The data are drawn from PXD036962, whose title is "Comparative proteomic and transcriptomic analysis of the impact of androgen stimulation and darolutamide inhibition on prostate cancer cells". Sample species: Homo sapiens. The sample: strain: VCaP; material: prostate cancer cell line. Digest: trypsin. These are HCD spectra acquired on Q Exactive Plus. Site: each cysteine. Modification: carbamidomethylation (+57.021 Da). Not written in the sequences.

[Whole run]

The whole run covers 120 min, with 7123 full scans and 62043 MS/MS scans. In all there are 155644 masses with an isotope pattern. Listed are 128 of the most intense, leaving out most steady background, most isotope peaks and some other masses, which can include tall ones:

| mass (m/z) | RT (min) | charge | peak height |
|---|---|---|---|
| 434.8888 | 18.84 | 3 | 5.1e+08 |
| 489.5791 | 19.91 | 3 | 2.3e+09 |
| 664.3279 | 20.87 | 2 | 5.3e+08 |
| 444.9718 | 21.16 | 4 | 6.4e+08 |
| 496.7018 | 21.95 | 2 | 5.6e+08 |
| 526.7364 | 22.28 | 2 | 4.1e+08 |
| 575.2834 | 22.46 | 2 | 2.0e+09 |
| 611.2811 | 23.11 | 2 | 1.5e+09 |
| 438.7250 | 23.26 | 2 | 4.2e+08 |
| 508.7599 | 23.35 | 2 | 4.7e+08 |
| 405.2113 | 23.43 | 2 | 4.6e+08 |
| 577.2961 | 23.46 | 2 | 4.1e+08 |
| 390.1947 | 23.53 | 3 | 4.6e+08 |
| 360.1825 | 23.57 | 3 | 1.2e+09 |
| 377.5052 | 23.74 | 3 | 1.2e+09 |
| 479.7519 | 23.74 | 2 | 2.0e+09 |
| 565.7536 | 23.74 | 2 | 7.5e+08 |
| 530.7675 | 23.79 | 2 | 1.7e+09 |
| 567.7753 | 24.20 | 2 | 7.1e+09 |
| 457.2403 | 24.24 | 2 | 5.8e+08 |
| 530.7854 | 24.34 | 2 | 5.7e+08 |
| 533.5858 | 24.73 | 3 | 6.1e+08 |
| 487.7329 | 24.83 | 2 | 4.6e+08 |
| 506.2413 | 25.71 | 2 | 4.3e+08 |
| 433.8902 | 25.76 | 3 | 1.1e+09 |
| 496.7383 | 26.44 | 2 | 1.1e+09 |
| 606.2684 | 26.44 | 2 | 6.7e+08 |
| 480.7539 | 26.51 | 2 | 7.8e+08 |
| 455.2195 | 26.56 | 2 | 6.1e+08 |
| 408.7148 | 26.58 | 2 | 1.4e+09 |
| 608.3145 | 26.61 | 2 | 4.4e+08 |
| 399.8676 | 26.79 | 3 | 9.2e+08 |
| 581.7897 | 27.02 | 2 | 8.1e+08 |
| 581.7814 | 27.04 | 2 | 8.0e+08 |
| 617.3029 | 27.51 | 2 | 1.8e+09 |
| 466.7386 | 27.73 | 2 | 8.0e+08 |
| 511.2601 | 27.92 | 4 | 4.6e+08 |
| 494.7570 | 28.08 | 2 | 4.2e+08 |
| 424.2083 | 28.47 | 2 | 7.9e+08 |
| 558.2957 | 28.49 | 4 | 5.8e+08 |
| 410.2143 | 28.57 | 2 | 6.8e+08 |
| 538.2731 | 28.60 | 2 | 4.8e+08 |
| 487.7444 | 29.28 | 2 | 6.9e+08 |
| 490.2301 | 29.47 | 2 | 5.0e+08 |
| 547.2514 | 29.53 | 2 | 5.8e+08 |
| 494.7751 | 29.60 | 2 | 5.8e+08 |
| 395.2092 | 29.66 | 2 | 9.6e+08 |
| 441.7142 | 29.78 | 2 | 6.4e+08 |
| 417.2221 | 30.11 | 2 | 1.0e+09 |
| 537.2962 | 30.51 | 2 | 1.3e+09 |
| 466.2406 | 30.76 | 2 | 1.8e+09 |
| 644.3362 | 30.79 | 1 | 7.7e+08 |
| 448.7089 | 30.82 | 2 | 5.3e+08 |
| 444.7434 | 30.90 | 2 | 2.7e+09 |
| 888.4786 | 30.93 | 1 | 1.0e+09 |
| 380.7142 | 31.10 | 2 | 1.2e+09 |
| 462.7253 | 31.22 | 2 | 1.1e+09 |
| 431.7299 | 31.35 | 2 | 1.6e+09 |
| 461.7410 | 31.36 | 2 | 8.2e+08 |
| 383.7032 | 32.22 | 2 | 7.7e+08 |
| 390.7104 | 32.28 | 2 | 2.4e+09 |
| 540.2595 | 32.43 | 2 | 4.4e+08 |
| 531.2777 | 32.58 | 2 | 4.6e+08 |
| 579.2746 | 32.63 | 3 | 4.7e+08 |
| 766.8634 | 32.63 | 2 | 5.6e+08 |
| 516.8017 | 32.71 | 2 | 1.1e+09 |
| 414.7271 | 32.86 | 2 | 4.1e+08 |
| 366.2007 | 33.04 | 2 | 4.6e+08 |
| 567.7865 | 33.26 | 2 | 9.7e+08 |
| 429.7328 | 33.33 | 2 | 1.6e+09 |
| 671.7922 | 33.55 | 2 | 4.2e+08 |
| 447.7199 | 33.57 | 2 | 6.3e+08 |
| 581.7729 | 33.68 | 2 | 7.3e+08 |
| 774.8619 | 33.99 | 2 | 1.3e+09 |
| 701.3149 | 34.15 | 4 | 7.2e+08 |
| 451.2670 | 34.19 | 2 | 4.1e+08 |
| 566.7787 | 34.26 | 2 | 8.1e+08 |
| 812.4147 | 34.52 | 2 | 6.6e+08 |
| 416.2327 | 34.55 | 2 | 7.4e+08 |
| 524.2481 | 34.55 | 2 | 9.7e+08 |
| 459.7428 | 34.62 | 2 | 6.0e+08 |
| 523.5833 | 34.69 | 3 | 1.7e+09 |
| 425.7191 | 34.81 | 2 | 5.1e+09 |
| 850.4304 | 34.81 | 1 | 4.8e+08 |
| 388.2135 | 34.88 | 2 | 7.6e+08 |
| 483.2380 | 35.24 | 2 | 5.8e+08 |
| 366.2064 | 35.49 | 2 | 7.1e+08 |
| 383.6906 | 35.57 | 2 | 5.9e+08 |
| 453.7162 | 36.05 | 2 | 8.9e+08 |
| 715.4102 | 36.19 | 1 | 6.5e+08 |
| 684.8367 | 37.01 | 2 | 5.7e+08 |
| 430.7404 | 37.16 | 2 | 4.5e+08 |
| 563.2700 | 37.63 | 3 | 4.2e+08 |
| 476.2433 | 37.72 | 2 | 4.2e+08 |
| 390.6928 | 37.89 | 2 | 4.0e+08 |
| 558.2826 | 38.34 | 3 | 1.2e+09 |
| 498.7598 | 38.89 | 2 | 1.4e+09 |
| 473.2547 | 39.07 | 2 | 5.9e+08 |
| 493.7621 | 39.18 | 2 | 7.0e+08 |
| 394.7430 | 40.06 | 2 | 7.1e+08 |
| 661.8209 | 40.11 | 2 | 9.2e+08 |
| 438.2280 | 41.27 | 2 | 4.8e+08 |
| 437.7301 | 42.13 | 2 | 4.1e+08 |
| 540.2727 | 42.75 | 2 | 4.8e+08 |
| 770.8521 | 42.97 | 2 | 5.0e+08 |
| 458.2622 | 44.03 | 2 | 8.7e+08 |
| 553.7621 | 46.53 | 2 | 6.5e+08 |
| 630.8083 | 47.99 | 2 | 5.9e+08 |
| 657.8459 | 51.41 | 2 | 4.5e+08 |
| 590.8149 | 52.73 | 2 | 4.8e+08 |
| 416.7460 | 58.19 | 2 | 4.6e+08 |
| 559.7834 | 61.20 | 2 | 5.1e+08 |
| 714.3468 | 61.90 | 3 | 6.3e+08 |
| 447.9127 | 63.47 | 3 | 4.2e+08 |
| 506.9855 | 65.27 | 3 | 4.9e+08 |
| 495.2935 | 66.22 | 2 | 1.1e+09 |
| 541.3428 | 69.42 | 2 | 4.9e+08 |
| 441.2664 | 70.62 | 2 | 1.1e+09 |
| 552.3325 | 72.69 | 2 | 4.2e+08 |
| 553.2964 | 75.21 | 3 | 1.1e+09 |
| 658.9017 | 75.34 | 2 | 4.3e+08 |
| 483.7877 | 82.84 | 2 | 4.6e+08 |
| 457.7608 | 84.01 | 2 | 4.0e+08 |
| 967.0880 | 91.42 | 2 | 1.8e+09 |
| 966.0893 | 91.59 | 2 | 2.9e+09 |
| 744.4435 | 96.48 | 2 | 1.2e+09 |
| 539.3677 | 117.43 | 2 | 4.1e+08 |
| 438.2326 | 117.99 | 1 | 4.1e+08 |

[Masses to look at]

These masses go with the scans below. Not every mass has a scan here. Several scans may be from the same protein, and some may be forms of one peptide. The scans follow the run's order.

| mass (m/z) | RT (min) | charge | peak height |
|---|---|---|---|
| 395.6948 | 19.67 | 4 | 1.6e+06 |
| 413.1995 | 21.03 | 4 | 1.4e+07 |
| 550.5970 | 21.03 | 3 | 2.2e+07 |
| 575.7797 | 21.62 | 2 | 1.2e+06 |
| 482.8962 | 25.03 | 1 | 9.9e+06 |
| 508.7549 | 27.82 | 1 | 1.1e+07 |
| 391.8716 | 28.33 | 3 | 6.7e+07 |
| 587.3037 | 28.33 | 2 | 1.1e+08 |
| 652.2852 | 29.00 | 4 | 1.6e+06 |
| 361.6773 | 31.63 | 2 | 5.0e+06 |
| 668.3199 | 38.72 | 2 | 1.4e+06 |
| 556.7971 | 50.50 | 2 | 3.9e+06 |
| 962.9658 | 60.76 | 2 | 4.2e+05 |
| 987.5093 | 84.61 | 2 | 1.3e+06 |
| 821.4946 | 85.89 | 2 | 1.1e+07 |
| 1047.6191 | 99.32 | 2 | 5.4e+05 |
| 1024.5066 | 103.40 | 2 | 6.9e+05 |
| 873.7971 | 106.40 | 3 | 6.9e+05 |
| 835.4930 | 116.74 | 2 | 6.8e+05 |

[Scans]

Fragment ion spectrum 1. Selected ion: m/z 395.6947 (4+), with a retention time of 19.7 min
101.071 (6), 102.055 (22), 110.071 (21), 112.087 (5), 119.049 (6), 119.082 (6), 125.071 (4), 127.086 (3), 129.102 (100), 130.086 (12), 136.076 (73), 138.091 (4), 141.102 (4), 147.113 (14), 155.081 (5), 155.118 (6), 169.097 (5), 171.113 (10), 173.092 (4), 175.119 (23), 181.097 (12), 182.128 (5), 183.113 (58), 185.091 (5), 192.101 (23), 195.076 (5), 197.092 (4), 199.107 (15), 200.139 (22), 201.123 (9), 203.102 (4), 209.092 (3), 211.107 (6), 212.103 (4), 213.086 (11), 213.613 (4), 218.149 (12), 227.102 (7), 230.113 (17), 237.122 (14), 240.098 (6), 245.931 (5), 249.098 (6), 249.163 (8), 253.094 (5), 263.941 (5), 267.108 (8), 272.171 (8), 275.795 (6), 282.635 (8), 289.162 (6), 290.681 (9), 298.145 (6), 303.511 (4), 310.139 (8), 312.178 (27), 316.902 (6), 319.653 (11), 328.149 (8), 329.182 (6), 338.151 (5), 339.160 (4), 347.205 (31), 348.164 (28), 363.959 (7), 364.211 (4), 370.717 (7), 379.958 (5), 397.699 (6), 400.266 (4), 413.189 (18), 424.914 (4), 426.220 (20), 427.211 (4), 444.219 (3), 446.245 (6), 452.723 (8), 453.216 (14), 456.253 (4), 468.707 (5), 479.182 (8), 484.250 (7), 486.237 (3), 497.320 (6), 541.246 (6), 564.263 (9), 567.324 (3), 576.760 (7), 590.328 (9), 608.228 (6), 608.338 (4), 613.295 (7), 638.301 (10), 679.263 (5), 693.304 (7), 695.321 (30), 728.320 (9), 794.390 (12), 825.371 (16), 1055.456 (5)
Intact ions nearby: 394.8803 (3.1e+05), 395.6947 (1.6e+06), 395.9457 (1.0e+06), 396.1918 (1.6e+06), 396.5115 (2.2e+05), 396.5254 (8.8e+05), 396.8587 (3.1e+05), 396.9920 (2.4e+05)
Call: EVAKPTEPDEHEAK
Probability: 99%
Source protein: Protein TANC1 (TANC1, Q9C0D5)
What each peak is: 147.11 (y1) | 218.15 (y2) | 484.25 (y4) | 613.30 (y5) | 728.32 (y6) | 825.37 (y7) | 413.19 (y7(2+)) | 275.80 (y7(3+)) | 1055.46 (y9) | 576.76 (y10(2+)) | 129.10 (y1-H2O) | 130.09 (y1-NH3) | 200.14 (y2-H2O) | 329.18 (y3-H2O) | 298.15 (y5-H2O(2+)) | 468.71 (y8-H2O(2+)) | 211.11 (b2-H2O) | 608.34 (b6-H2O) | 102.06 (a1) | 201.12 (a2) | 110.07 (immonium H)
Probable co-eluting peptide: YTQVGPDHNR, charge 3, m/z 396.19; its peaks: 175.12 (y1) | 289.16 (y2) | 426.22 (y3) | 541.25 (y4) | 638.30 (y5) | 695.32 (y6) | 794.39 (y7)

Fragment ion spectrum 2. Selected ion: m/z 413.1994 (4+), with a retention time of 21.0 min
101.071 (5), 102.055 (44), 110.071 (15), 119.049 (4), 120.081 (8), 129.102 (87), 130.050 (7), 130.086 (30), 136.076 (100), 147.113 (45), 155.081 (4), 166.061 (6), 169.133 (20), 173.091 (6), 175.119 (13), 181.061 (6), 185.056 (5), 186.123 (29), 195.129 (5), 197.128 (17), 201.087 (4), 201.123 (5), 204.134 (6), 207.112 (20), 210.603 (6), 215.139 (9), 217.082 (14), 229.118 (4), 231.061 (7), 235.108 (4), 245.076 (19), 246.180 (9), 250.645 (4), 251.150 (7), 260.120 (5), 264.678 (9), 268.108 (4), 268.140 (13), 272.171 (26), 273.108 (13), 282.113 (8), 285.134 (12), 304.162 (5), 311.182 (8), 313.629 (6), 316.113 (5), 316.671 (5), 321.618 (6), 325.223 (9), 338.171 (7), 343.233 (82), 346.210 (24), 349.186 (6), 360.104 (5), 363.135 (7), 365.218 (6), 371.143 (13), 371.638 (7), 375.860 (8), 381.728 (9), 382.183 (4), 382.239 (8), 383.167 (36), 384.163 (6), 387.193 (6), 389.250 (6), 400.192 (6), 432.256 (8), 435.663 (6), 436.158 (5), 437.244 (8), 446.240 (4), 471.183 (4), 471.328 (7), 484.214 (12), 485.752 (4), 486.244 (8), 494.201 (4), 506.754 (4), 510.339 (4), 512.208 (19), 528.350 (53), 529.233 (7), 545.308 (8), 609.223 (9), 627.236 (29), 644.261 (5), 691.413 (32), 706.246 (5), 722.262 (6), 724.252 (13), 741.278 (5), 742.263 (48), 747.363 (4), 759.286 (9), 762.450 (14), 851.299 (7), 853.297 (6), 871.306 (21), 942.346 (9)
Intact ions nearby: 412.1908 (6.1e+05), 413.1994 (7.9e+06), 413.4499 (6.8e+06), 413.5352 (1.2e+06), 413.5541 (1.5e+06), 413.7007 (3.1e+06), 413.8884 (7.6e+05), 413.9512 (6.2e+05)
Call: QRDEDDEAYGKPVK
Probability: 99%
Source protein: Choline transporter-like protein 4 (SLC44A4, Q53GD3)
What each peak is: 147.11 (y1) | 246.18 (y2) | 343.23 (y3) | 471.33 (y4) | 528.35 (y5) | 264.68 (y5(2+)) | 691.41 (y6) | 346.21 (y6(2+)) | 762.45 (y7) | 381.73 (y7(2+)) | 400.19 (b3) | 529.23 (b4) | 644.26 (b5) | 759.29 (b6) | 129.10 (y1-H2O) | 130.09 (y1-NH3) | 325.22 (y3-H2O) | 437.24 (y8-H2O(2+)) | 268.14 (b2-NH3) | 382.18 (b3-H2O) | 383.17 (b3-NH3) | 512.21 (b4-NH3) | 627.24 (b5-NH3) | 313.63 (b5-H2O(2+)) | 741.28 (b6-H2O) | 742.26 (b6-NH3) | 371.14 (b6-H2O(2+)) | 371.64 (b6-NH3(2+)) | 871.31 (b7-NH3) | 435.66 (b7-H2O(2+)) | 436.16 (b7-NH3(2+)) | 942.35 (b8-NH3) | 471.18 (b8-H2O(2+)) | 101.07 (a1) | 169.13 (internal-PV-CO) | 173.09 (internal-EA-CO) | 186.12 (internal-GK) | 197.13 (internal-PV) | 201.09 (internal-EA) | 207.11 (internal-AY-CO) | 217.08 (internal-DE-CO) | 231.06 (internal-DD) | 235.11 (internal-AY) | 245.08 (internal-DE) | 316.11 (internal-DEA) | 349.19 (internal-YGK) | 360.10 (internal-DED) | 446.24 (internal-YGKP) | 102.06 (immonium E) | 136.08 (immonium Y)

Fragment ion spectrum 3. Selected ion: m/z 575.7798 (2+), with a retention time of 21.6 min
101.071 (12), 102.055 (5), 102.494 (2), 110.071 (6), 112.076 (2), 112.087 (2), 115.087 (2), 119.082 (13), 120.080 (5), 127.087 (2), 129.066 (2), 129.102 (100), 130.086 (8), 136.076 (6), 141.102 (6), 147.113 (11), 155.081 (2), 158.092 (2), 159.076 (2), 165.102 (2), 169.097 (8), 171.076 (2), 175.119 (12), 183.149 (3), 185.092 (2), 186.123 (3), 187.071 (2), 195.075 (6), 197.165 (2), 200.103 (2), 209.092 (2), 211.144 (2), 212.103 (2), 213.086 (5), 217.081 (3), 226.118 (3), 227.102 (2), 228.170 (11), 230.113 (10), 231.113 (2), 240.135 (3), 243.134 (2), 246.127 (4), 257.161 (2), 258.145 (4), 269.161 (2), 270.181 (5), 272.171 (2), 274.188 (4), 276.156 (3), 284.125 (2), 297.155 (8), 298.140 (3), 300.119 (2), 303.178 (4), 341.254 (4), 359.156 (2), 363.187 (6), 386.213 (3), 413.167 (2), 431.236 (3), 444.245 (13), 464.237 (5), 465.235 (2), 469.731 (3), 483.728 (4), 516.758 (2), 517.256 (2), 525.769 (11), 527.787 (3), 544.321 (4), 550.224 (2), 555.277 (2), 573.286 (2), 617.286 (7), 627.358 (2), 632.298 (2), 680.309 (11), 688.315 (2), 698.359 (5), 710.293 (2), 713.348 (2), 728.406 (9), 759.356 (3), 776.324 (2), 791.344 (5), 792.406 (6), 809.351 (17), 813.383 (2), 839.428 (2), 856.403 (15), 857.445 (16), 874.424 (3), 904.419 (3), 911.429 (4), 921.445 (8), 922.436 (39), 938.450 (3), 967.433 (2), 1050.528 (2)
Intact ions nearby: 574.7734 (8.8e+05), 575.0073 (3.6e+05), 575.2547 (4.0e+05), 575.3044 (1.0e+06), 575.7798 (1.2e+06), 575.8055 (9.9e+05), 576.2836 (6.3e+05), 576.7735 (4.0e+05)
Call: TQETM(ox)LQQR
Probability: 80%
What each peak is: 175.12 (y1) | 303.18 (y2) | 431.24 (y3) | 544.32 (y4) | 792.41 (y6) | 921.45 (y7) | 230.11 (b2) | 359.16 (b3) | 158.09 (y1-NH3) | 627.36 (y5-CH4SO) | 728.41 (y6-CH4SO) | 857.45 (y7-CH4SO) | 904.42 (y7-NH3) | 212.10 (b2-H2O) | 213.09 (b2-NH3) | 101.07 (immonium Q) | 102.06 (immonium E) | 112.09 (immonium R-NH3)

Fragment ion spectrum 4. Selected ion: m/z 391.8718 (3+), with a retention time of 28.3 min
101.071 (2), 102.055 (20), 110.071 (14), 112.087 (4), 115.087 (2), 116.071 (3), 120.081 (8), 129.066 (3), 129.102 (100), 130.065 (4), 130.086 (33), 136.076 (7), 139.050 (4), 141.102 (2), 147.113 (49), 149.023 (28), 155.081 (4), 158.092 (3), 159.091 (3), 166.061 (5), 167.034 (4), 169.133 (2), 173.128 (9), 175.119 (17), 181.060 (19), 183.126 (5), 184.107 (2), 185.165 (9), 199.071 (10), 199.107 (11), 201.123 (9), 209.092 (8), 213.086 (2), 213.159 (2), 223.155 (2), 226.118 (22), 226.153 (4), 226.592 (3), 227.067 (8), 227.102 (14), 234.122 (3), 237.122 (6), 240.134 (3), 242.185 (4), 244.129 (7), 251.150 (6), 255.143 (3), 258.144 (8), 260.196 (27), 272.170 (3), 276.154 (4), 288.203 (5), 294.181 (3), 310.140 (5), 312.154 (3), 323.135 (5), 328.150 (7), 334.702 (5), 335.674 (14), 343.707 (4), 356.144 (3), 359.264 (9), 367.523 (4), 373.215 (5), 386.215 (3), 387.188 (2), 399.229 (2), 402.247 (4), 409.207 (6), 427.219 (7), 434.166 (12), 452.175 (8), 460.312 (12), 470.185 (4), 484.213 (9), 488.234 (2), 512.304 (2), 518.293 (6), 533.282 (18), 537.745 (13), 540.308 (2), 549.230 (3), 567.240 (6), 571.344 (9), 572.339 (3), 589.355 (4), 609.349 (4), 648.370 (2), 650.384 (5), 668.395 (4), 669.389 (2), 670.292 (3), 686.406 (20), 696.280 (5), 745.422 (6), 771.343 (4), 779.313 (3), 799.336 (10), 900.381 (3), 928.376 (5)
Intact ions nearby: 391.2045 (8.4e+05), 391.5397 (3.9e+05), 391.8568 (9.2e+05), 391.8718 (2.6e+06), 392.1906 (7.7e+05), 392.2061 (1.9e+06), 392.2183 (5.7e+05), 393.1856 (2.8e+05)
Call: EDDKPETVIK
Probability: 99%
Source protein: GTP:AMP phosphotransferase AK3, mitochondrial (AK3, Q9UIJ7)
What each peak is: 147.11 (y1) | 260.20 (y2) | 359.26 (y3) | 460.31 (y4) | 589.36 (y5) | 686.41 (y6) | 343.71 (y6(2+)) | 272.17 (y7(3+)) | 129.10 (y1-H2O) | 130.09 (y1-NH3) | 242.19 (y2-H2O) | 571.34 (y5-H2O) | 668.40 (y6-H2O) | 334.70 (y6-H2O(2+)) | 227.07 (b2-H2O) | 470.19 (b4-H2O) | 567.24 (b5-H2O) | 696.28 (b6-H2O) | 102.06 (a1) | 310.14 (internal-PET-H2O) | 328.15 (internal-PET) | 427.22 (internal-PETV)

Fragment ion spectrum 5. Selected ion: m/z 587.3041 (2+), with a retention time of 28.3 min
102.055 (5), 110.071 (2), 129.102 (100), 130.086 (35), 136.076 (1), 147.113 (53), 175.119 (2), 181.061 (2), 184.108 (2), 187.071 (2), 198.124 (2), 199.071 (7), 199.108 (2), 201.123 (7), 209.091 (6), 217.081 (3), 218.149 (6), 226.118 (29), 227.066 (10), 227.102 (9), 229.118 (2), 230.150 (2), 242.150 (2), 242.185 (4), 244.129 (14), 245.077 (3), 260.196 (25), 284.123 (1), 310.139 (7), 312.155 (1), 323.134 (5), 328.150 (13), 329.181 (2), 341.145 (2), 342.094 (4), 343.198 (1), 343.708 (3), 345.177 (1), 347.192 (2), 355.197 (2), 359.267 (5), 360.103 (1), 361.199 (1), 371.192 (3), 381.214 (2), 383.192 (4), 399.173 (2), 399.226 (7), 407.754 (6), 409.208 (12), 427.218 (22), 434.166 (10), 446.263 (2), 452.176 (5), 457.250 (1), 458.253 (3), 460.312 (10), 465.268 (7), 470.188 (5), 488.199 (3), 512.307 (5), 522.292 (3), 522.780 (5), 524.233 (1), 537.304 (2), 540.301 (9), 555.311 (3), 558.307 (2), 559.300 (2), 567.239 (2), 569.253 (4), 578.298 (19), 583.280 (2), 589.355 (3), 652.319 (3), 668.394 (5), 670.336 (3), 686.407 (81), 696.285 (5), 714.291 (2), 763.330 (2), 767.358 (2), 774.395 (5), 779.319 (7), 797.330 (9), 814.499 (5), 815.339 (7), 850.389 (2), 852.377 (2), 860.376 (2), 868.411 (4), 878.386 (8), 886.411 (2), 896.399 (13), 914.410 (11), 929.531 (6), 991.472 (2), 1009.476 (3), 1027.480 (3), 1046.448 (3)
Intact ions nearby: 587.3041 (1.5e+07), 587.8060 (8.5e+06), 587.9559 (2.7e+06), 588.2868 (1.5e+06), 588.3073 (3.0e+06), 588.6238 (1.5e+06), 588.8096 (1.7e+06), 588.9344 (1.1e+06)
Same neutral mass as scan 4, at another charge and at about the same time. Shared peaks include scan 4's y1, y2, y3, y4, y5, y6 and y6(2+).
Call: EDDKPETVIK
Probability: 99%
Source protein: GTP:AMP phosphotransferase AK3, mitochondrial (AK3, Q9UIJ7)
What each peak is: 147.11 (y1) | 260.20 (y2) | 359.27 (y3) | 460.31 (y4) | 589.36 (y5) | 686.41 (y6) | 343.71 (y6(2+)) | 814.50 (y7) | 407.75 (y7(2+)) | 929.53 (y8) | 465.27 (y8(2+)) | 522.78 (y9(2+)) | 245.08 (b2) | 360.10 (b3) | 488.20 (b4) | 714.29 (b6) | 815.34 (b7) | 914.41 (b8) | 129.10 (y1-H2O) | 130.09 (y1-NH3) | 242.19 (y2-H2O) | 668.39 (y6-H2O) | 227.07 (b2-H2O) | 342.09 (b3-H2O) | 470.19 (b4-H2O) | 567.24 (b5-H2O) | 284.12 (b5-H2O(2+)) | 696.29 (b6-H2O) | 797.33 (b7-H2O) | 399.17 (b7-H2O(2+)) | 896.40 (b8-H2O) | 1009.48 (b9-H2O) | 102.06 (a1) | 217.08 (a2) | 886.41 (a8) | 578.30 (precursor-H2O(2+)) | 199.11 (internal-PE-CO) | 201.12 (internal-TV) | 209.09 (internal-PE-H2O) | 227.10 (internal-PE) | 244.13 (internal-DK) | 310.14 (internal-PET-H2O) | 328.15 (internal-PET) | 355.20 (internal-KPE) | 427.22 (internal-PETV) | 540.30 (internal-PETVI)

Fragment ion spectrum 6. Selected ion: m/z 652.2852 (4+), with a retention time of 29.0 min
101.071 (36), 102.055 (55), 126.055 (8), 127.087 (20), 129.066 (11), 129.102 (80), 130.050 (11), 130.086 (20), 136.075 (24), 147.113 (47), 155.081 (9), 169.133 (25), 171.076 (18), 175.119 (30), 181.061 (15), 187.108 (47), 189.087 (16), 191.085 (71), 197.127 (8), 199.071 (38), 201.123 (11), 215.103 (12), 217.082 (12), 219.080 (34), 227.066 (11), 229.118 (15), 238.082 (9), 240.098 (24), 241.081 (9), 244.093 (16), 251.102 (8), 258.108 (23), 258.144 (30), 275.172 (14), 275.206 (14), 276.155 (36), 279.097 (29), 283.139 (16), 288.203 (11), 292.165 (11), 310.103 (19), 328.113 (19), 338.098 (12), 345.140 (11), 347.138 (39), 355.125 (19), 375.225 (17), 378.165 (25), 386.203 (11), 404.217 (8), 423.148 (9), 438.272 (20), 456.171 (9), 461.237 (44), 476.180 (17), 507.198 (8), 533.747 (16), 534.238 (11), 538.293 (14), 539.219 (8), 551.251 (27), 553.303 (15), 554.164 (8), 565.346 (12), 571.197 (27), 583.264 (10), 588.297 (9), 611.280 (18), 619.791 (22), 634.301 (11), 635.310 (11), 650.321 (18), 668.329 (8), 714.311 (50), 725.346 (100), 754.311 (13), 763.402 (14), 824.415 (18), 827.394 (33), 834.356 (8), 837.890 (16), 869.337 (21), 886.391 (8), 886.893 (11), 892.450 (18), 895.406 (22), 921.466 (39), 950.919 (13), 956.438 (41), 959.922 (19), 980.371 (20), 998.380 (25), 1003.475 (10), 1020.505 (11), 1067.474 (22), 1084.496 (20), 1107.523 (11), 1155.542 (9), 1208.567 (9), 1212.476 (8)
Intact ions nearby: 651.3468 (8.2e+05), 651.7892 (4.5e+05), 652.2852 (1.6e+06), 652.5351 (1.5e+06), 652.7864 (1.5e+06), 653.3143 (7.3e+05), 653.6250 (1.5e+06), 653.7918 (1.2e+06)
Call: ESEQDVEDSQNHTGEPVGDDYKK
Probability: 99%
Source protein: Uncharacterized protein FAM241A (FAM241A, Q8N8J7)
What each peak is: 147.11 (y1) | 275.21 (y2) | 438.27 (y3) | 553.30 (y4) | 668.33 (y5) | 725.35 (y6) | 824.42 (y7) | 921.47 (y8) | 461.24 (y8(2+)) | 1107.52 (y10) | 1208.57 (y11) | 837.89 (y15(2+)) | 895.41 (y16(2+)) | 959.92 (y17(2+)) | 217.08 (b2) | 129.10 (y1-H2O) | 130.09 (y1-NH3) | 650.32 (y5-H2O) | 886.39 (y16-H2O(2+)) | 886.89 (y16-NH3(2+)) | 950.92 (y17-H2O(2+)) | 199.07 (b2-H2O) | 328.11 (b3-H2O) | 456.17 (b4-H2O) | 571.20 (b5-H2O) | 102.06 (a1) | 189.09 (a2) | 345.14 (internal-SEQ) | 101.07 (immonium Q) | 136.08 (immonium Y)
Probable co-eluting peptide: M(ox)AQELYM(ox)EQK, charge 2, m/z 651.79; its peaks: 219.08 (b2) | 275.17 (y2) | 347.14 (b3) | 476.18 (b4) | 551.25 (y4) | 714.31 (y5) | 827.39 (y6) | 956.44 (y7) | 1084.50 (y8) | 1155.54 (y9)

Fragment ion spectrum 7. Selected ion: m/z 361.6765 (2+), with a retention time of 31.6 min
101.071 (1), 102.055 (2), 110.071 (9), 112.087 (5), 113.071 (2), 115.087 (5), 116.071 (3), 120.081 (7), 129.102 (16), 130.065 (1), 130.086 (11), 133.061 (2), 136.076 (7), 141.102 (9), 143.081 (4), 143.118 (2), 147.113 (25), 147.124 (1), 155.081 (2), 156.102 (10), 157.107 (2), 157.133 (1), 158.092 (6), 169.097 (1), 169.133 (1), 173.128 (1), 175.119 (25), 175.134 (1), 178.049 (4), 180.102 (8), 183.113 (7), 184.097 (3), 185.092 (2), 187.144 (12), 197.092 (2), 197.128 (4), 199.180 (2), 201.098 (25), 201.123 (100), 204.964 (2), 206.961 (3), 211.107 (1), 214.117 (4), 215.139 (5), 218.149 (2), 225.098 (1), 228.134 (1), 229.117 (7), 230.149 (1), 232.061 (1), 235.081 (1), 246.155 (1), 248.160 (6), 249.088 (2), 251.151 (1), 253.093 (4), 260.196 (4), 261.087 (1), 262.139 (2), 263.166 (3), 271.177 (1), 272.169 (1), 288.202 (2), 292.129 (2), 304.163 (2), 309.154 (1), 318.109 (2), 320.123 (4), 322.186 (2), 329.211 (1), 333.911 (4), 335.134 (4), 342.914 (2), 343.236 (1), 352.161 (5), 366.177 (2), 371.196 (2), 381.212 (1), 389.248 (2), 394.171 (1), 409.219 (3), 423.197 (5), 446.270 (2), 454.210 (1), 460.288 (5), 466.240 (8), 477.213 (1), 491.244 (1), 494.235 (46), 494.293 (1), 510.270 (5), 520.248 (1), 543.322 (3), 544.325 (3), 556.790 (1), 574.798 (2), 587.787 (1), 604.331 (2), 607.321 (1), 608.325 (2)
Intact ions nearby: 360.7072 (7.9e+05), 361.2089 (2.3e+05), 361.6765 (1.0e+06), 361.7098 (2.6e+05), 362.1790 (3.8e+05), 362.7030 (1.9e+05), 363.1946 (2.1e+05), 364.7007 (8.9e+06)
Call: SLGASCK
Probability: 50%
Source protein: Testican-2 (SPOCK2, Q92563), if the peptide is right
What each peak is: 147.11 (y1) | 394.17 (y3) | 201.12 (b2) | 129.10 (y1-H2O) | 130.09 (y1-NH3) | 309.15 (y6-H2O(2+)) | 183.11 (b2-H2O) | 173.13 (a2) | 230.15 (a3)

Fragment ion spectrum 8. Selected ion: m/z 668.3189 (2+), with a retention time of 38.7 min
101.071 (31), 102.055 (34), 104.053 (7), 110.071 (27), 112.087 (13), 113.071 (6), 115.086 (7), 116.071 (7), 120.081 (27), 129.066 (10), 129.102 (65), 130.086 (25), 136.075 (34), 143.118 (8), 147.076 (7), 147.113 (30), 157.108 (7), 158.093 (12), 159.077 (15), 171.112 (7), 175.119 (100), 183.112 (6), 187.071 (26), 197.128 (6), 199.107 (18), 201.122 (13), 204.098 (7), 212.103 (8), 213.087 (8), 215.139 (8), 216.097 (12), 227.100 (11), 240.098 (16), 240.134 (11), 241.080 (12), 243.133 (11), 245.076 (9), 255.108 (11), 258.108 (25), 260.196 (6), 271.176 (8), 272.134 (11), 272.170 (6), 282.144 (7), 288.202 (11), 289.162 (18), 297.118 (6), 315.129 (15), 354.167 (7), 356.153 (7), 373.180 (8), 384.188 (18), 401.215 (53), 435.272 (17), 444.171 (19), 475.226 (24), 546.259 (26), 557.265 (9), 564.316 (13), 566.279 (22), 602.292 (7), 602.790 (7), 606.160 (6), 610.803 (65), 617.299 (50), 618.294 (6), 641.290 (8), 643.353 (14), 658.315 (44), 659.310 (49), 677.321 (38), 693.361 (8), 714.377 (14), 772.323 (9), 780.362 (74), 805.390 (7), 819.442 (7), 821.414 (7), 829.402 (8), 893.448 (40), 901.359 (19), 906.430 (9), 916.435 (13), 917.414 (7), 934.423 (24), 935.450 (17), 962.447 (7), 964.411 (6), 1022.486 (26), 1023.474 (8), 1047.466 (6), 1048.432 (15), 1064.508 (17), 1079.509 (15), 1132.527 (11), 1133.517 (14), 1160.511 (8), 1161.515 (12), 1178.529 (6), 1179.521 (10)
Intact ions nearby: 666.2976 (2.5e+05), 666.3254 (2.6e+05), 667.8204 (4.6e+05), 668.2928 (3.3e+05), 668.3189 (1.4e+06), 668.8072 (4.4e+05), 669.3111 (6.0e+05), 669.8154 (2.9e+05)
Call: DRENQEEFLR
Probability: 99%
Source protein: Exophilin-5 (EXPH5, Q8NEV8)
What each peak is: 175.12 (y1) | 288.20 (y2) | 435.27 (y3) | 564.32 (y4) | 693.36 (y5) | 821.41 (y6) | 935.45 (y7) | 1064.51 (y8) | 610.80 (y9(2+)) | 272.13 (b2) | 772.32 (b6) | 901.36 (b7) | 1048.43 (b8) | 1161.52 (b9) | 157.11 (y1-H2O) | 158.09 (y1-NH3) | 271.18 (y2-NH3) | 1047.47 (y8-NH3) | 602.29 (y9-NH3(2+)) | 255.11 (b2-NH3) | 373.18 (a3) | 1133.52 (a9) | 659.31 (precursor-H2O(2+)) | 101.07 (immonium Q) | 102.06 (immonium E) | 112.09 (immonium R-NH3) | 120.08 (immonium F) | 602.79 (y9-NH3(2+) iso1)
Probable co-eluting peptide: DAQELYAAGENR, charge 2, m/z 668.81; its peaks: 187.07 (b2) | 289.16 (y2) | 315.13 (b3) | 444.17 (b4) | 475.23 (y4) | 546.26 (y5) | 617.30 (y6) | 780.36 (y7) | 893.45 (y8) | 1022.49 (y9)

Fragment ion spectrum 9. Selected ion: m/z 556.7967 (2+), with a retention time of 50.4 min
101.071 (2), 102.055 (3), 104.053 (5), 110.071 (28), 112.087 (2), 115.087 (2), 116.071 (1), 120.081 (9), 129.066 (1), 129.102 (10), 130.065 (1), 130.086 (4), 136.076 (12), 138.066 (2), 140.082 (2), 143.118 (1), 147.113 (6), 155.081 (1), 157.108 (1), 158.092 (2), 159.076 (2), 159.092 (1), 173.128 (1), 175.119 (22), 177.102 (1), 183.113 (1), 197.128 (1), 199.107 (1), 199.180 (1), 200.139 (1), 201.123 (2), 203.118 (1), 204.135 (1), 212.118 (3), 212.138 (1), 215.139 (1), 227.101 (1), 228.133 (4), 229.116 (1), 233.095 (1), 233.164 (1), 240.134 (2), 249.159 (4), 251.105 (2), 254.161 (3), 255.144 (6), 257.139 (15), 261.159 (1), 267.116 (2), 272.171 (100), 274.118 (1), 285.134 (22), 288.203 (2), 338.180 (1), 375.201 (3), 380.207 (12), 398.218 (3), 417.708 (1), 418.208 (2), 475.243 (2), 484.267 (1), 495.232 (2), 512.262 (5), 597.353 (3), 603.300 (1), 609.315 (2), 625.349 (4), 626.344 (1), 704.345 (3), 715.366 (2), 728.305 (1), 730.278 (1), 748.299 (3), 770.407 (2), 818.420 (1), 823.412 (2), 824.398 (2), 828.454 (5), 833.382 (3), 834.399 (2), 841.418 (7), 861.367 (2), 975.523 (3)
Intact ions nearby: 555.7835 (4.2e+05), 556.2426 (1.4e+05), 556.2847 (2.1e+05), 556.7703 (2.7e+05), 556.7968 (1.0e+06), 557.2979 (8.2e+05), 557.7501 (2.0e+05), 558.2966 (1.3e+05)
Call: HFLNITDPR
Probability: 99%
Source protein: Sideroflexin-2 (SFXN2, Q96NB2)
What each peak is: 175.12 (y1) | 272.17 (y2) | 715.37 (y6) | 828.45 (y7) | 975.52 (y8) | 285.13 (b2) | 398.22 (b3) | 512.26 (b4) | 625.35 (b5) | 841.42 (b7) | 157.11 (y1-H2O) | 158.09 (y1-NH3) | 254.16 (y2-H2O) | 255.14 (y2-NH3) | 380.21 (b3-H2O) | 495.23 (b4-NH3) | 823.41 (b7-H2O) | 824.40 (b7-NH3) | 257.14 (a2) | 484.27 (a4) | 597.35 (a5) | 197.13 (internal-IT-H2O) | 200.14 (internal-LN-CO) | 215.14 (internal-IT) | 228.13 (internal-LN) | 233.16 (internal-FL-CO) | 261.16 (internal-FL) | 375.20 (internal-FLN) | 110.07 (immonium H) | 112.09 (immonium R-NH3) | 120.08 (immonium F)

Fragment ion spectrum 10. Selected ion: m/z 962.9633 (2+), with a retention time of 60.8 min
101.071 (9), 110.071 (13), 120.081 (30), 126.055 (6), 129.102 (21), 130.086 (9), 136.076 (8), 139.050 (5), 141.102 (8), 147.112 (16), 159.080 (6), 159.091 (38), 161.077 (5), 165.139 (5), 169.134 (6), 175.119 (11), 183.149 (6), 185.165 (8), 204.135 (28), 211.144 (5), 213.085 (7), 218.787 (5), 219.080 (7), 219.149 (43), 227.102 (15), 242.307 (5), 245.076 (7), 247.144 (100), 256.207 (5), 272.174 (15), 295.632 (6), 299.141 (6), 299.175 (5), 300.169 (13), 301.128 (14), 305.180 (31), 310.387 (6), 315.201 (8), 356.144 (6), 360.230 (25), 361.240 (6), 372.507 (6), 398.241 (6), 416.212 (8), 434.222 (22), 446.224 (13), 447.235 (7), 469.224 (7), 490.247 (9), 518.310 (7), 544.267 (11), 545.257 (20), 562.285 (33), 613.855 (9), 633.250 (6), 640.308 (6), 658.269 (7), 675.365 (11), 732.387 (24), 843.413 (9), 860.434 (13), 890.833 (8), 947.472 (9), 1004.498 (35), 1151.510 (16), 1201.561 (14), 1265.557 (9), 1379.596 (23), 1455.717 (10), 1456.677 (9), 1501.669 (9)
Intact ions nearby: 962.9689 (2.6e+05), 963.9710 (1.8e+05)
Call: VFIWNNM(ox)GSQGIQETGK
Probability: 99%
Source protein: Zinc finger and BTB domain-containing protein 10 (ZBTB10, Q96DT7)
What each peak is: 147.11 (y1) | 204.14 (y2) | 305.18 (y3) | 434.22 (y4) | 562.29 (y5) | 675.37 (y6) | 732.39 (y7) | 860.43 (y8) | 947.47 (y9) | 1004.50 (y10) | 1265.56 (y12) | 1379.60 (y13) | 247.14 (b2) | 360.23 (b3) | 129.10 (y1-H2O) | 130.09 (y1-NH3) | 416.21 (y4-H2O) | 544.27 (y5-H2O) | 545.26 (y5-NH3) | 843.41 (y8-NH3) | 219.15 (a2) | 272.17 (internal-IW-CO) | 300.17 (internal-IW) | 301.13 (internal-WN) | 447.24 (internal-FIW) | 101.07 (immonium Q) | 120.08 (immonium F) | 159.09 (immonium W)

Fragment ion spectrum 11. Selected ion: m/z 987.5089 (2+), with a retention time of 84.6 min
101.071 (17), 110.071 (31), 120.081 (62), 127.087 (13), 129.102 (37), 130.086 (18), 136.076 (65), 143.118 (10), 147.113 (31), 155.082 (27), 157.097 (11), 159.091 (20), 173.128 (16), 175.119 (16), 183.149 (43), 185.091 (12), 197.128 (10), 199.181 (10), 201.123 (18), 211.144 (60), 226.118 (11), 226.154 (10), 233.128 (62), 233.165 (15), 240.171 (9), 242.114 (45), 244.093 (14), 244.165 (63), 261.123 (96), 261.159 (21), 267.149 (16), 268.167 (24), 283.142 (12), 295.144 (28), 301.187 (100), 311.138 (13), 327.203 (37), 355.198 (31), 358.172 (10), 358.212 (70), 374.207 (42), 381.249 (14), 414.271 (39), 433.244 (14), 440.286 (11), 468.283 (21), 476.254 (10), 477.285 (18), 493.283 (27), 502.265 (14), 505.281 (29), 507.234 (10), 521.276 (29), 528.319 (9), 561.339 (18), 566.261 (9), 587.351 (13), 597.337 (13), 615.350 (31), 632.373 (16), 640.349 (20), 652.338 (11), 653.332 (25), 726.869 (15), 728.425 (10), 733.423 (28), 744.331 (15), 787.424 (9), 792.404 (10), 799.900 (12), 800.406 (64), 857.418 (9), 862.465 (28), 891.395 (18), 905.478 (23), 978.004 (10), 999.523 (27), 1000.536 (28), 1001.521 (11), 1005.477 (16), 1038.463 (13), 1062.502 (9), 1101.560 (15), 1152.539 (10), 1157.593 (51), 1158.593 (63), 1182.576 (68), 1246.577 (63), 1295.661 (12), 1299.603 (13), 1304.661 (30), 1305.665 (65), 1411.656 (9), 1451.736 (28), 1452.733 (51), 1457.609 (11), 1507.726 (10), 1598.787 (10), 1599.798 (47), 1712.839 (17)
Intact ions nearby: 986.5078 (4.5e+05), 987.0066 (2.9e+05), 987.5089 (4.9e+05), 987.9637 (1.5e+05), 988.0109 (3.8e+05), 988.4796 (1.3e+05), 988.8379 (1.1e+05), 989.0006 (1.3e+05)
Call: SPGIIFIPGYLSYM(ox)NGTK
Probability: 90%
Source protein: Palmitoyl-protein thioesterase ABHD10, mitochondrial (ABHD10, Q9NUJ1)
What each peak is: 147.11 (y1) | 566.26 (y5) | 1246.58 (y11) | 185.09 (b2) | 242.11 (b3) | 355.20 (b4) | 468.28 (b5) | 615.35 (b6) | 129.10 (y1-H2O) | 130.09 (y1-NH3) | 502.27 (y5-CH4SO) | 1182.58 (y11-CH4SO) | 1295.66 (y12-CH4SO) | 597.34 (b6-H2O) | 157.10 (a2) | 327.20 (a4) | 440.29 (a5) | 587.35 (a6) | 120.08 (immonium F) | 136.08 (immonium Y)

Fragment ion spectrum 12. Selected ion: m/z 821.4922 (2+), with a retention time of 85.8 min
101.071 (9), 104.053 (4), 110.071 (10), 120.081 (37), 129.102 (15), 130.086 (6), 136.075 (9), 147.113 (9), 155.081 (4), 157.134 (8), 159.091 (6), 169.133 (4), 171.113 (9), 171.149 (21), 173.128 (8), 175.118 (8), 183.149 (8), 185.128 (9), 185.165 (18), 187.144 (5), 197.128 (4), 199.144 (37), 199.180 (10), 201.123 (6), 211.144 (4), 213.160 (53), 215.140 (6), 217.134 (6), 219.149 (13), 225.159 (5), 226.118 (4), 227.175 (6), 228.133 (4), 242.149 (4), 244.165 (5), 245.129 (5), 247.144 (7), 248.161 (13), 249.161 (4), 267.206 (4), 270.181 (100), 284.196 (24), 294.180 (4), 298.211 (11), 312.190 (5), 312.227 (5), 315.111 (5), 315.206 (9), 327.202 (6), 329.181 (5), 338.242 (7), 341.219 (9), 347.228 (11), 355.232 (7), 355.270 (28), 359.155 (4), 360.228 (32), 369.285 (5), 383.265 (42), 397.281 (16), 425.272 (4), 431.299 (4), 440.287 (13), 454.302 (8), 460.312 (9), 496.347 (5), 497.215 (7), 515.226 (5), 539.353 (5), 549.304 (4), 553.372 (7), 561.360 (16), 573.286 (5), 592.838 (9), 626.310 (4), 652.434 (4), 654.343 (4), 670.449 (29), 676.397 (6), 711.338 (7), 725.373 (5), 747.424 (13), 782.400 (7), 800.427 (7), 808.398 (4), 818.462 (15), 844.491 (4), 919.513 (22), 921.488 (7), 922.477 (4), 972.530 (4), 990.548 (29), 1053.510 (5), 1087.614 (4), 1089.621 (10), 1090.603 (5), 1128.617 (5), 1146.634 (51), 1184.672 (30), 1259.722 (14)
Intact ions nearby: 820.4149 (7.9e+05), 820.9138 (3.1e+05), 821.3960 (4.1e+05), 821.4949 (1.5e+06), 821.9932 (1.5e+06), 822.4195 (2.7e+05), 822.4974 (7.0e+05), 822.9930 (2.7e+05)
Call: VVALIGVATAADTLVTK
Probability: 99%
Source protein: Palmitoyl-protein thioesterase ABHD10, mitochondrial (ABHD10, Q9NUJ1)
What each peak is: 147.11 (y1) | 248.16 (y2) | 347.23 (y3) | 460.31 (y4) | 561.36 (y5) | 747.42 (y7) | 818.46 (y8) | 919.51 (y9) | 990.55 (y10) | 1089.62 (y11) | 1146.63 (y12) | 1259.72 (y13) | 199.14 (b2) | 270.18 (b3) | 383.27 (b4) | 496.35 (b5) | 553.37 (b6) | 652.43 (b7) | 129.10 (y1-H2O) | 130.09 (y1-NH3) | 972.53 (y10-H2O) | 1128.62 (y12-H2O) | 171.15 (a2) | 355.27 (a4) | 228.13 (internal-GVA) | 284.20 (internal-VAL) | 298.21 (internal-ALI) | 329.18 (internal-GVAT) | 341.22 (internal-IGVA) | 355.23 (internal-ALIG) | 359.16 (internal-TAAD) | 397.28 (internal-VALI)

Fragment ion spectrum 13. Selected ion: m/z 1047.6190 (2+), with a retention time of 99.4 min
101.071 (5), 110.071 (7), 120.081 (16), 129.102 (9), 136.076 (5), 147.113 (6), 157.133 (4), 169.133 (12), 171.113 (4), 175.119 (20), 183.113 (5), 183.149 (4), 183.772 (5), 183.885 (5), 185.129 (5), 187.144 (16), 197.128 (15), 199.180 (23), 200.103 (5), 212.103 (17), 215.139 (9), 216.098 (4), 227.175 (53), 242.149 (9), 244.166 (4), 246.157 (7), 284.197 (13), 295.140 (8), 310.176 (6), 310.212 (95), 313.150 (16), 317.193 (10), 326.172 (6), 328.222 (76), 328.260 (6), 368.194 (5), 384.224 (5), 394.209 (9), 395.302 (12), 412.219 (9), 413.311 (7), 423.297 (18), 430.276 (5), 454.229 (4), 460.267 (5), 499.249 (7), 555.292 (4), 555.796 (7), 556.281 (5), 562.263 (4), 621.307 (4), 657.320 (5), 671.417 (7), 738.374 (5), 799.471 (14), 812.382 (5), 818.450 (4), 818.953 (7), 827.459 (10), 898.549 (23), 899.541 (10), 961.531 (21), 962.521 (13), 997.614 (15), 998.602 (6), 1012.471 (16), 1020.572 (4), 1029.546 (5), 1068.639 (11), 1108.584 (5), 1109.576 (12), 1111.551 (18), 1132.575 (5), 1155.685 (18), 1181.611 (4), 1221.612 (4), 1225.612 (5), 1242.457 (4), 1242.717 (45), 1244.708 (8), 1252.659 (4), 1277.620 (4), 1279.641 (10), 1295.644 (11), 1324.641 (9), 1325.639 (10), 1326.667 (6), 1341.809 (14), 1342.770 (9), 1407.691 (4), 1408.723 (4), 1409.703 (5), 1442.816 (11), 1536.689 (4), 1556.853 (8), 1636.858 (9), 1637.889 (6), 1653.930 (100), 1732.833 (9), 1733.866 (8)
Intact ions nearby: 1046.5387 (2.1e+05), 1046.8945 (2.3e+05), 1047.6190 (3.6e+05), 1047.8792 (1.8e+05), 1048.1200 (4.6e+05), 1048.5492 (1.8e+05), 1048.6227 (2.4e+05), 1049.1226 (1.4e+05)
Call: ILTIPNTVSSAVVQQLLAAR
Probability: 99%
Source protein: Mediator of RNA polymerase II transcription subunit 23 (MED23, Q9ULK4)
What each peak is: 175.12 (y1) | 246.16 (y2) | 317.19 (y3) | 430.28 (y4) | 671.42 (y6) | 799.47 (y7) | 898.55 (y8) | 997.61 (y9) | 1068.64 (y10) | 1155.69 (y11) | 1242.72 (y12) | 1442.82 (y14) | 1556.85 (y15) | 1653.93 (y16) | 827.46 (y16(2+)) | 227.18 (b2) | 328.22 (b3) | 818.45 (y16-H2O(2+)) | 818.95 (y16-NH3(2+)) | 310.21 (b3-H2O) | 423.30 (b4-H2O) | 199.18 (a2) | 157.13 (internal-LA-CO) | 171.11 (internal-AV) | 185.13 (internal-LA) | 187.14 (internal-LT-CO) | 197.13 (internal-LT-H2O) | 212.10 (internal-PN) | 215.14 (internal-LT) | 216.10 (internal-NT) | 242.15 (internal-QL) | 295.14 (internal-PNT-H2O) | 313.15 (internal-PNT) | 412.22 (internal-PNTV) | 499.25 (internal-PNTVS) | 101.07 (immonium Q)

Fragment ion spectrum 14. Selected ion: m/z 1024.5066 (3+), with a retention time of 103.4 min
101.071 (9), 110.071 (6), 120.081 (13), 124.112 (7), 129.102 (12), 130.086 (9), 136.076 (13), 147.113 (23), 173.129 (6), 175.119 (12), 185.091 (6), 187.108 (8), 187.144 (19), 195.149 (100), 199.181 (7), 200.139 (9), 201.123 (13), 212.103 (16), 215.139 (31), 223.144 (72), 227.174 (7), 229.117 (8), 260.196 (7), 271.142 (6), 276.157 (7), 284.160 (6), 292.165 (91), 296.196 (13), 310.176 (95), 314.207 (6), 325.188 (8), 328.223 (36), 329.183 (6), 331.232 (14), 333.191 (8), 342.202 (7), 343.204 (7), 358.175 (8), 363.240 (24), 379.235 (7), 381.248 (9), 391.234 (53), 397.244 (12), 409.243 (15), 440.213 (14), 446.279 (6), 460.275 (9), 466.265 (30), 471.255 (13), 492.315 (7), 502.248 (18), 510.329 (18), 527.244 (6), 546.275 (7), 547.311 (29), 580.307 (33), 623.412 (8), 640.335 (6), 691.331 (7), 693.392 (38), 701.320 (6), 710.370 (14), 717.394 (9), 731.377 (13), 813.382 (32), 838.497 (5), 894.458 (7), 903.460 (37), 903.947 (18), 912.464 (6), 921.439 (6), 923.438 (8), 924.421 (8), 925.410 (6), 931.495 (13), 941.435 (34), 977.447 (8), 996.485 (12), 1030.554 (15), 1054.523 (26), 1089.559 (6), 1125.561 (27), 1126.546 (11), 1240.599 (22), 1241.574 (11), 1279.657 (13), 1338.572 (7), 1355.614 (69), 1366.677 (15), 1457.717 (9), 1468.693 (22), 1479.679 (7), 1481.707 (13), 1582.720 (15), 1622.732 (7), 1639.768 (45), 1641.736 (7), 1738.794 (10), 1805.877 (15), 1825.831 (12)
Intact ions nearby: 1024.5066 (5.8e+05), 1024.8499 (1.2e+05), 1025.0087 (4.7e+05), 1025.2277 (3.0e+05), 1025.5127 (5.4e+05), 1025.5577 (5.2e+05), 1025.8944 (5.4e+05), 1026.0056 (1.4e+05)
Call: PKKGLVFEISSDDGFQICAESIEDAWK selected as M+2
Probability: 20%
Could also be: KSHALQQ(deam)ALTAAASMGHSSVVQCLLGM(ox)EK selected as M+1 (prob. 10%); KSHALQQALTAAASMGHSSVVQCLLGM(ox)EK selected as M+2 (prob. 5%); KSHALQ(deam)QALTAAASMGHSSVVQCLLGM(ox)EK selected as M+1 (prob. 5%)
What each peak is (best match): 147.11 (y1) | 333.19 (y2) | 977.45 (y8) | 623.41 (b6) | 931.50 (b17(2+)) | 129.10 (y1-H2O) | 130.09 (y1-NH3) | 101.07 (immonium Q) | 120.08 (immonium F)

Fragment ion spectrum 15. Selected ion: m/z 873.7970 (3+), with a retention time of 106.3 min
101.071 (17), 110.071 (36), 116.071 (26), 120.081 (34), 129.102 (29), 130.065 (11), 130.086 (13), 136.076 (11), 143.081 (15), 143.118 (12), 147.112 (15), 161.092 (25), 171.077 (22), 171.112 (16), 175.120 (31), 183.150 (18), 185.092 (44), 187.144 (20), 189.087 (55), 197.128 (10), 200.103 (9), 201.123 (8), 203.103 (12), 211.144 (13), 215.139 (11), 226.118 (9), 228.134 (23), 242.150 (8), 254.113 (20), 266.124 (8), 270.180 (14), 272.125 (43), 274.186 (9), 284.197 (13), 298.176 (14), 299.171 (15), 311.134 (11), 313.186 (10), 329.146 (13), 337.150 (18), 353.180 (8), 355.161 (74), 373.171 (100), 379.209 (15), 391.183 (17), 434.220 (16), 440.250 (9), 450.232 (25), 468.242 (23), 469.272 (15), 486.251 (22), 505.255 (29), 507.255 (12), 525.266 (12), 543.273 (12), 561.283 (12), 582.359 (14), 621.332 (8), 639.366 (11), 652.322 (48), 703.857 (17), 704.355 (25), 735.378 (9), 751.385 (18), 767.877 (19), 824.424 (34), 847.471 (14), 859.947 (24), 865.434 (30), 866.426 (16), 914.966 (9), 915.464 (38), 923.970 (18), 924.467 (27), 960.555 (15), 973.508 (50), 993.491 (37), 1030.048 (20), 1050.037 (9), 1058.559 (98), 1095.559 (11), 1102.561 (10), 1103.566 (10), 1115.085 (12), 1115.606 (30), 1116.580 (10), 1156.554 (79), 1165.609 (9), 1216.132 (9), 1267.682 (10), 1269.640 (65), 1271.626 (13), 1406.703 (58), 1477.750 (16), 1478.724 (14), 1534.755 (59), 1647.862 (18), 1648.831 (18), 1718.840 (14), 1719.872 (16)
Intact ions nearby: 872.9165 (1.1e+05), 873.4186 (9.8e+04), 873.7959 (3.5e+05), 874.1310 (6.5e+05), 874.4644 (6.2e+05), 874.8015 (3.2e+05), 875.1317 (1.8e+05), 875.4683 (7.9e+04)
Call: STTTIGLVQALGAHLYQNVFACVR
Probability: 99%
Source protein: C-1-tetrahydrofolate synthase, cytoplasmic (MTHFD1, P11586)
What each peak is: 175.12 (y1) | 274.19 (y2) | 434.22 (y3) | 505.26 (y4) | 652.32 (y5) | 751.39 (y6) | 865.43 (y7) | 993.49 (y8) | 1156.55 (y9) | 1269.64 (y10) | 1406.70 (y11) | 703.86 (y11(2+)) | 1477.75 (y12) | 1534.76 (y13) | 767.88 (y13(2+)) | 1647.86 (y14) | 824.42 (y14(2+)) | 859.95 (y15(2+)) | 923.97 (y16(2+)) | 973.51 (y17(2+)) | 1030.05 (y18(2+)) | 1058.56 (y19(2+)) | 1115.09 (y20(2+)) | 1165.61 (y21(2+)) | 1216.13 (y22(2+)) | 189.09 (b2) | 391.18 (b4) | 561.28 (b6) | 915.46 (y16-NH3(2+)) | 1050.04 (y19-NH3(2+)) | 171.08 (b2-H2O) | 272.13 (b3-H2O) | 373.17 (b4-H2O) | 486.25 (b5-H2O) | 543.27 (b6-H2O) | 161.09 (a2) | 143.12 (internal-IG-CO) | 171.11 (internal-IG) | 185.09 (internal-TT-H2O) | 187.14 (internal-TI-CO) | 197.13 (internal-TI-H2O) | 200.10 (internal-QA) | 203.10 (internal-TT) | 215.14 (internal-TI) | 228.13 (internal-VQ) | 242.15 (internal-ALG) | 266.12 (internal-GAH) | 270.18 (internal-GLV) | 284.20 (internal-IGL) | 299.17 (internal-VQA) | 313.19 (internal-QAL) | 379.21 (internal-LGAH) | 101.07 (immonium Q) | 110.07 (immonium H) | 120.08 (immonium F) | 136.08 (immonium Y) | 704.36 (y11(2+) iso1) | 924.47 (y16(2+) iso1)

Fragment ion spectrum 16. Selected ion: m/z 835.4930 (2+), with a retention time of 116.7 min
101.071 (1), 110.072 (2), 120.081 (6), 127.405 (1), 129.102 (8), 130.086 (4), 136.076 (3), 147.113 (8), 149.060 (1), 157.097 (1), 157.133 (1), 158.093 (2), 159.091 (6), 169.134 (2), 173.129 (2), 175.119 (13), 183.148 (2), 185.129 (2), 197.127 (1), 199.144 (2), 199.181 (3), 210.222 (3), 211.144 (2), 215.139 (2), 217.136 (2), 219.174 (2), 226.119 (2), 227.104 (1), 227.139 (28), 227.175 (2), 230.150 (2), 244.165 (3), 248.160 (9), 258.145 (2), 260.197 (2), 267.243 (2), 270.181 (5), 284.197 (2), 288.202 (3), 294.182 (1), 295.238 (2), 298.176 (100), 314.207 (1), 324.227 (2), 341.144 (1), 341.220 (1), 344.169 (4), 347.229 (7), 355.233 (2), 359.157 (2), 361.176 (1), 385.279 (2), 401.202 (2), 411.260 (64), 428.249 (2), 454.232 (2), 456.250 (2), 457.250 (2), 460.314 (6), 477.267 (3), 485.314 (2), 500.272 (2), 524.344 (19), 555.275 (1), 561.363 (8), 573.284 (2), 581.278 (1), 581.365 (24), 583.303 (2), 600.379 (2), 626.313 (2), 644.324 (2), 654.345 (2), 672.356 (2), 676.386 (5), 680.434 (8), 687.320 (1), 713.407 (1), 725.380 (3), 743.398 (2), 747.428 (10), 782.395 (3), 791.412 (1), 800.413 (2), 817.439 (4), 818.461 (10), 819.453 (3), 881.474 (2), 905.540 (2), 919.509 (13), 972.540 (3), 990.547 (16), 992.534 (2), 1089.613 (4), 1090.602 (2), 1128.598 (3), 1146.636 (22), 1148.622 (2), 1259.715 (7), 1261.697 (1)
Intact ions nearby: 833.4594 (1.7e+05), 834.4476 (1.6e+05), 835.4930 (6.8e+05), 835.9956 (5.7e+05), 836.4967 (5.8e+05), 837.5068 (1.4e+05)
Compared with scan 12, this peptide measures about 28.00 Da heavier. Recurring here: that scan's y5, y7, y8, y9, y10, y11, y12 and y13. Moved by the same mass: that scan's b2 to 227.14, b3 to 298.18, b4 to 411.26, b5 to 524.34, b6 to 581.37.
Call: (fo)-VVALIGVATAADTLVTK
Probability: 90%
Source protein: Palmitoyl-protein thioesterase ABHD10, mitochondrial (ABHD10, Q9NUJ1)
What each peak is: 147.11 (y1) | 248.16 (y2) | 347.23 (y3) | 460.31 (y4) | 561.36 (y5) | 676.39 (y6) | 747.43 (y7) | 818.46 (y8) | 919.51 (y9) | 990.55 (y10) | 1089.61 (y11) | 1146.64 (y12) | 1259.72 (y13) | 227.14 (b2) | 298.18 (b3) | 411.26 (b4) | 524.34 (b5) | 581.37 (b6) | 680.43 (b7) | 129.10 (y1-H2O) | 130.09 (y1-NH3) | 230.15 (y2-H2O) | 972.54 (y10-H2O) | 905.54 (b10-H2O) | 199.14 (a2) | 270.18 (a3) | 157.10 (internal-GV) | 157.13 (internal-AL-CO) | 185.13 (internal-AL) | 197.13 (internal-TL-H2O) | 199.18 (internal-LI-CO) | 215.14 (internal-TL) | 227.18 (internal-LI) | 284.20 (internal-VAL) | 314.21 (internal-TLV) | 341.22 (internal-IGVA) | 355.23 (internal-ALIG) | 359.16 (internal-TAAD) | 401.20 (internal-ADTL)

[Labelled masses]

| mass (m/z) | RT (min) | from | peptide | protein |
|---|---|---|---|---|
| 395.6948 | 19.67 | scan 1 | EVAKPTEPDEHEAK | TANC1 |
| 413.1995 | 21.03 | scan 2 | QRDEDDEAYGKPVK | SLC44A4 |
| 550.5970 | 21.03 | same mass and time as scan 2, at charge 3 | QRDEDDEAYGKPVK | SLC44A4 |
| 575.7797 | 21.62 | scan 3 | TQETM(ox)LQQR (uncertain) | - |
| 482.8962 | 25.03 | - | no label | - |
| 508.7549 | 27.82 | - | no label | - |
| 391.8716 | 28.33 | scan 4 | EDDKPETVIK | AK3 |
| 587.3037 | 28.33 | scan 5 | EDDKPETVIK | AK3 |
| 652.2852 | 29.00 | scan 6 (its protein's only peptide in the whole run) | ESEQDVEDSQNHTGEPVGDDYKK | FAM241A (rests on one peptide) |
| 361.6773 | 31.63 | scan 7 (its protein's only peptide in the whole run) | SLGASCK (uncertain) | SPOCK2, if the peptide is right (rests on one peptide) |
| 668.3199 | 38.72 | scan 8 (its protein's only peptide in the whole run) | DRENQEEFLR | EXPH5 (rests on one peptide) |
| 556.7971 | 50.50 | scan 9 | HFLNITDPR | SFXN2 |
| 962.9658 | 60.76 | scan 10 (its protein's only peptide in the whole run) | VFIWNNM(ox)GSQGIQETGK | ZBTB10 (rests on one peptide) |
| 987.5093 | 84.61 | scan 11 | SPGIIFIPGYLSYM(ox)NGTK | ABHD10 |
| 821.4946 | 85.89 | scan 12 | VVALIGVATAADTLVTK | ABHD10 |
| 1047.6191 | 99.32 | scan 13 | ILTIPNTVSSAVVQQLLAAR | MED23 |
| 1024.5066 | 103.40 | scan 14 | PKKGLVFEISSDDGFQICAESIEDAWK selected as M+2 (only a guess) | - |
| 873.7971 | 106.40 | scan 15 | STTTIGLVQALGAHLYQNVFACVR | MTHFD1 |
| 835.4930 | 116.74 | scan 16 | (fo)-VVALIGVATAADTLVTK | ABHD10 |

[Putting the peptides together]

- Scans 11, 12 and 16: 2 peptides of Palmitoyl-protein thioesterase ABHD10, mitochondrial (ABHD10, Q9NUJ1). These scans cover residues 75-92 and 169-185 of its 306 residues.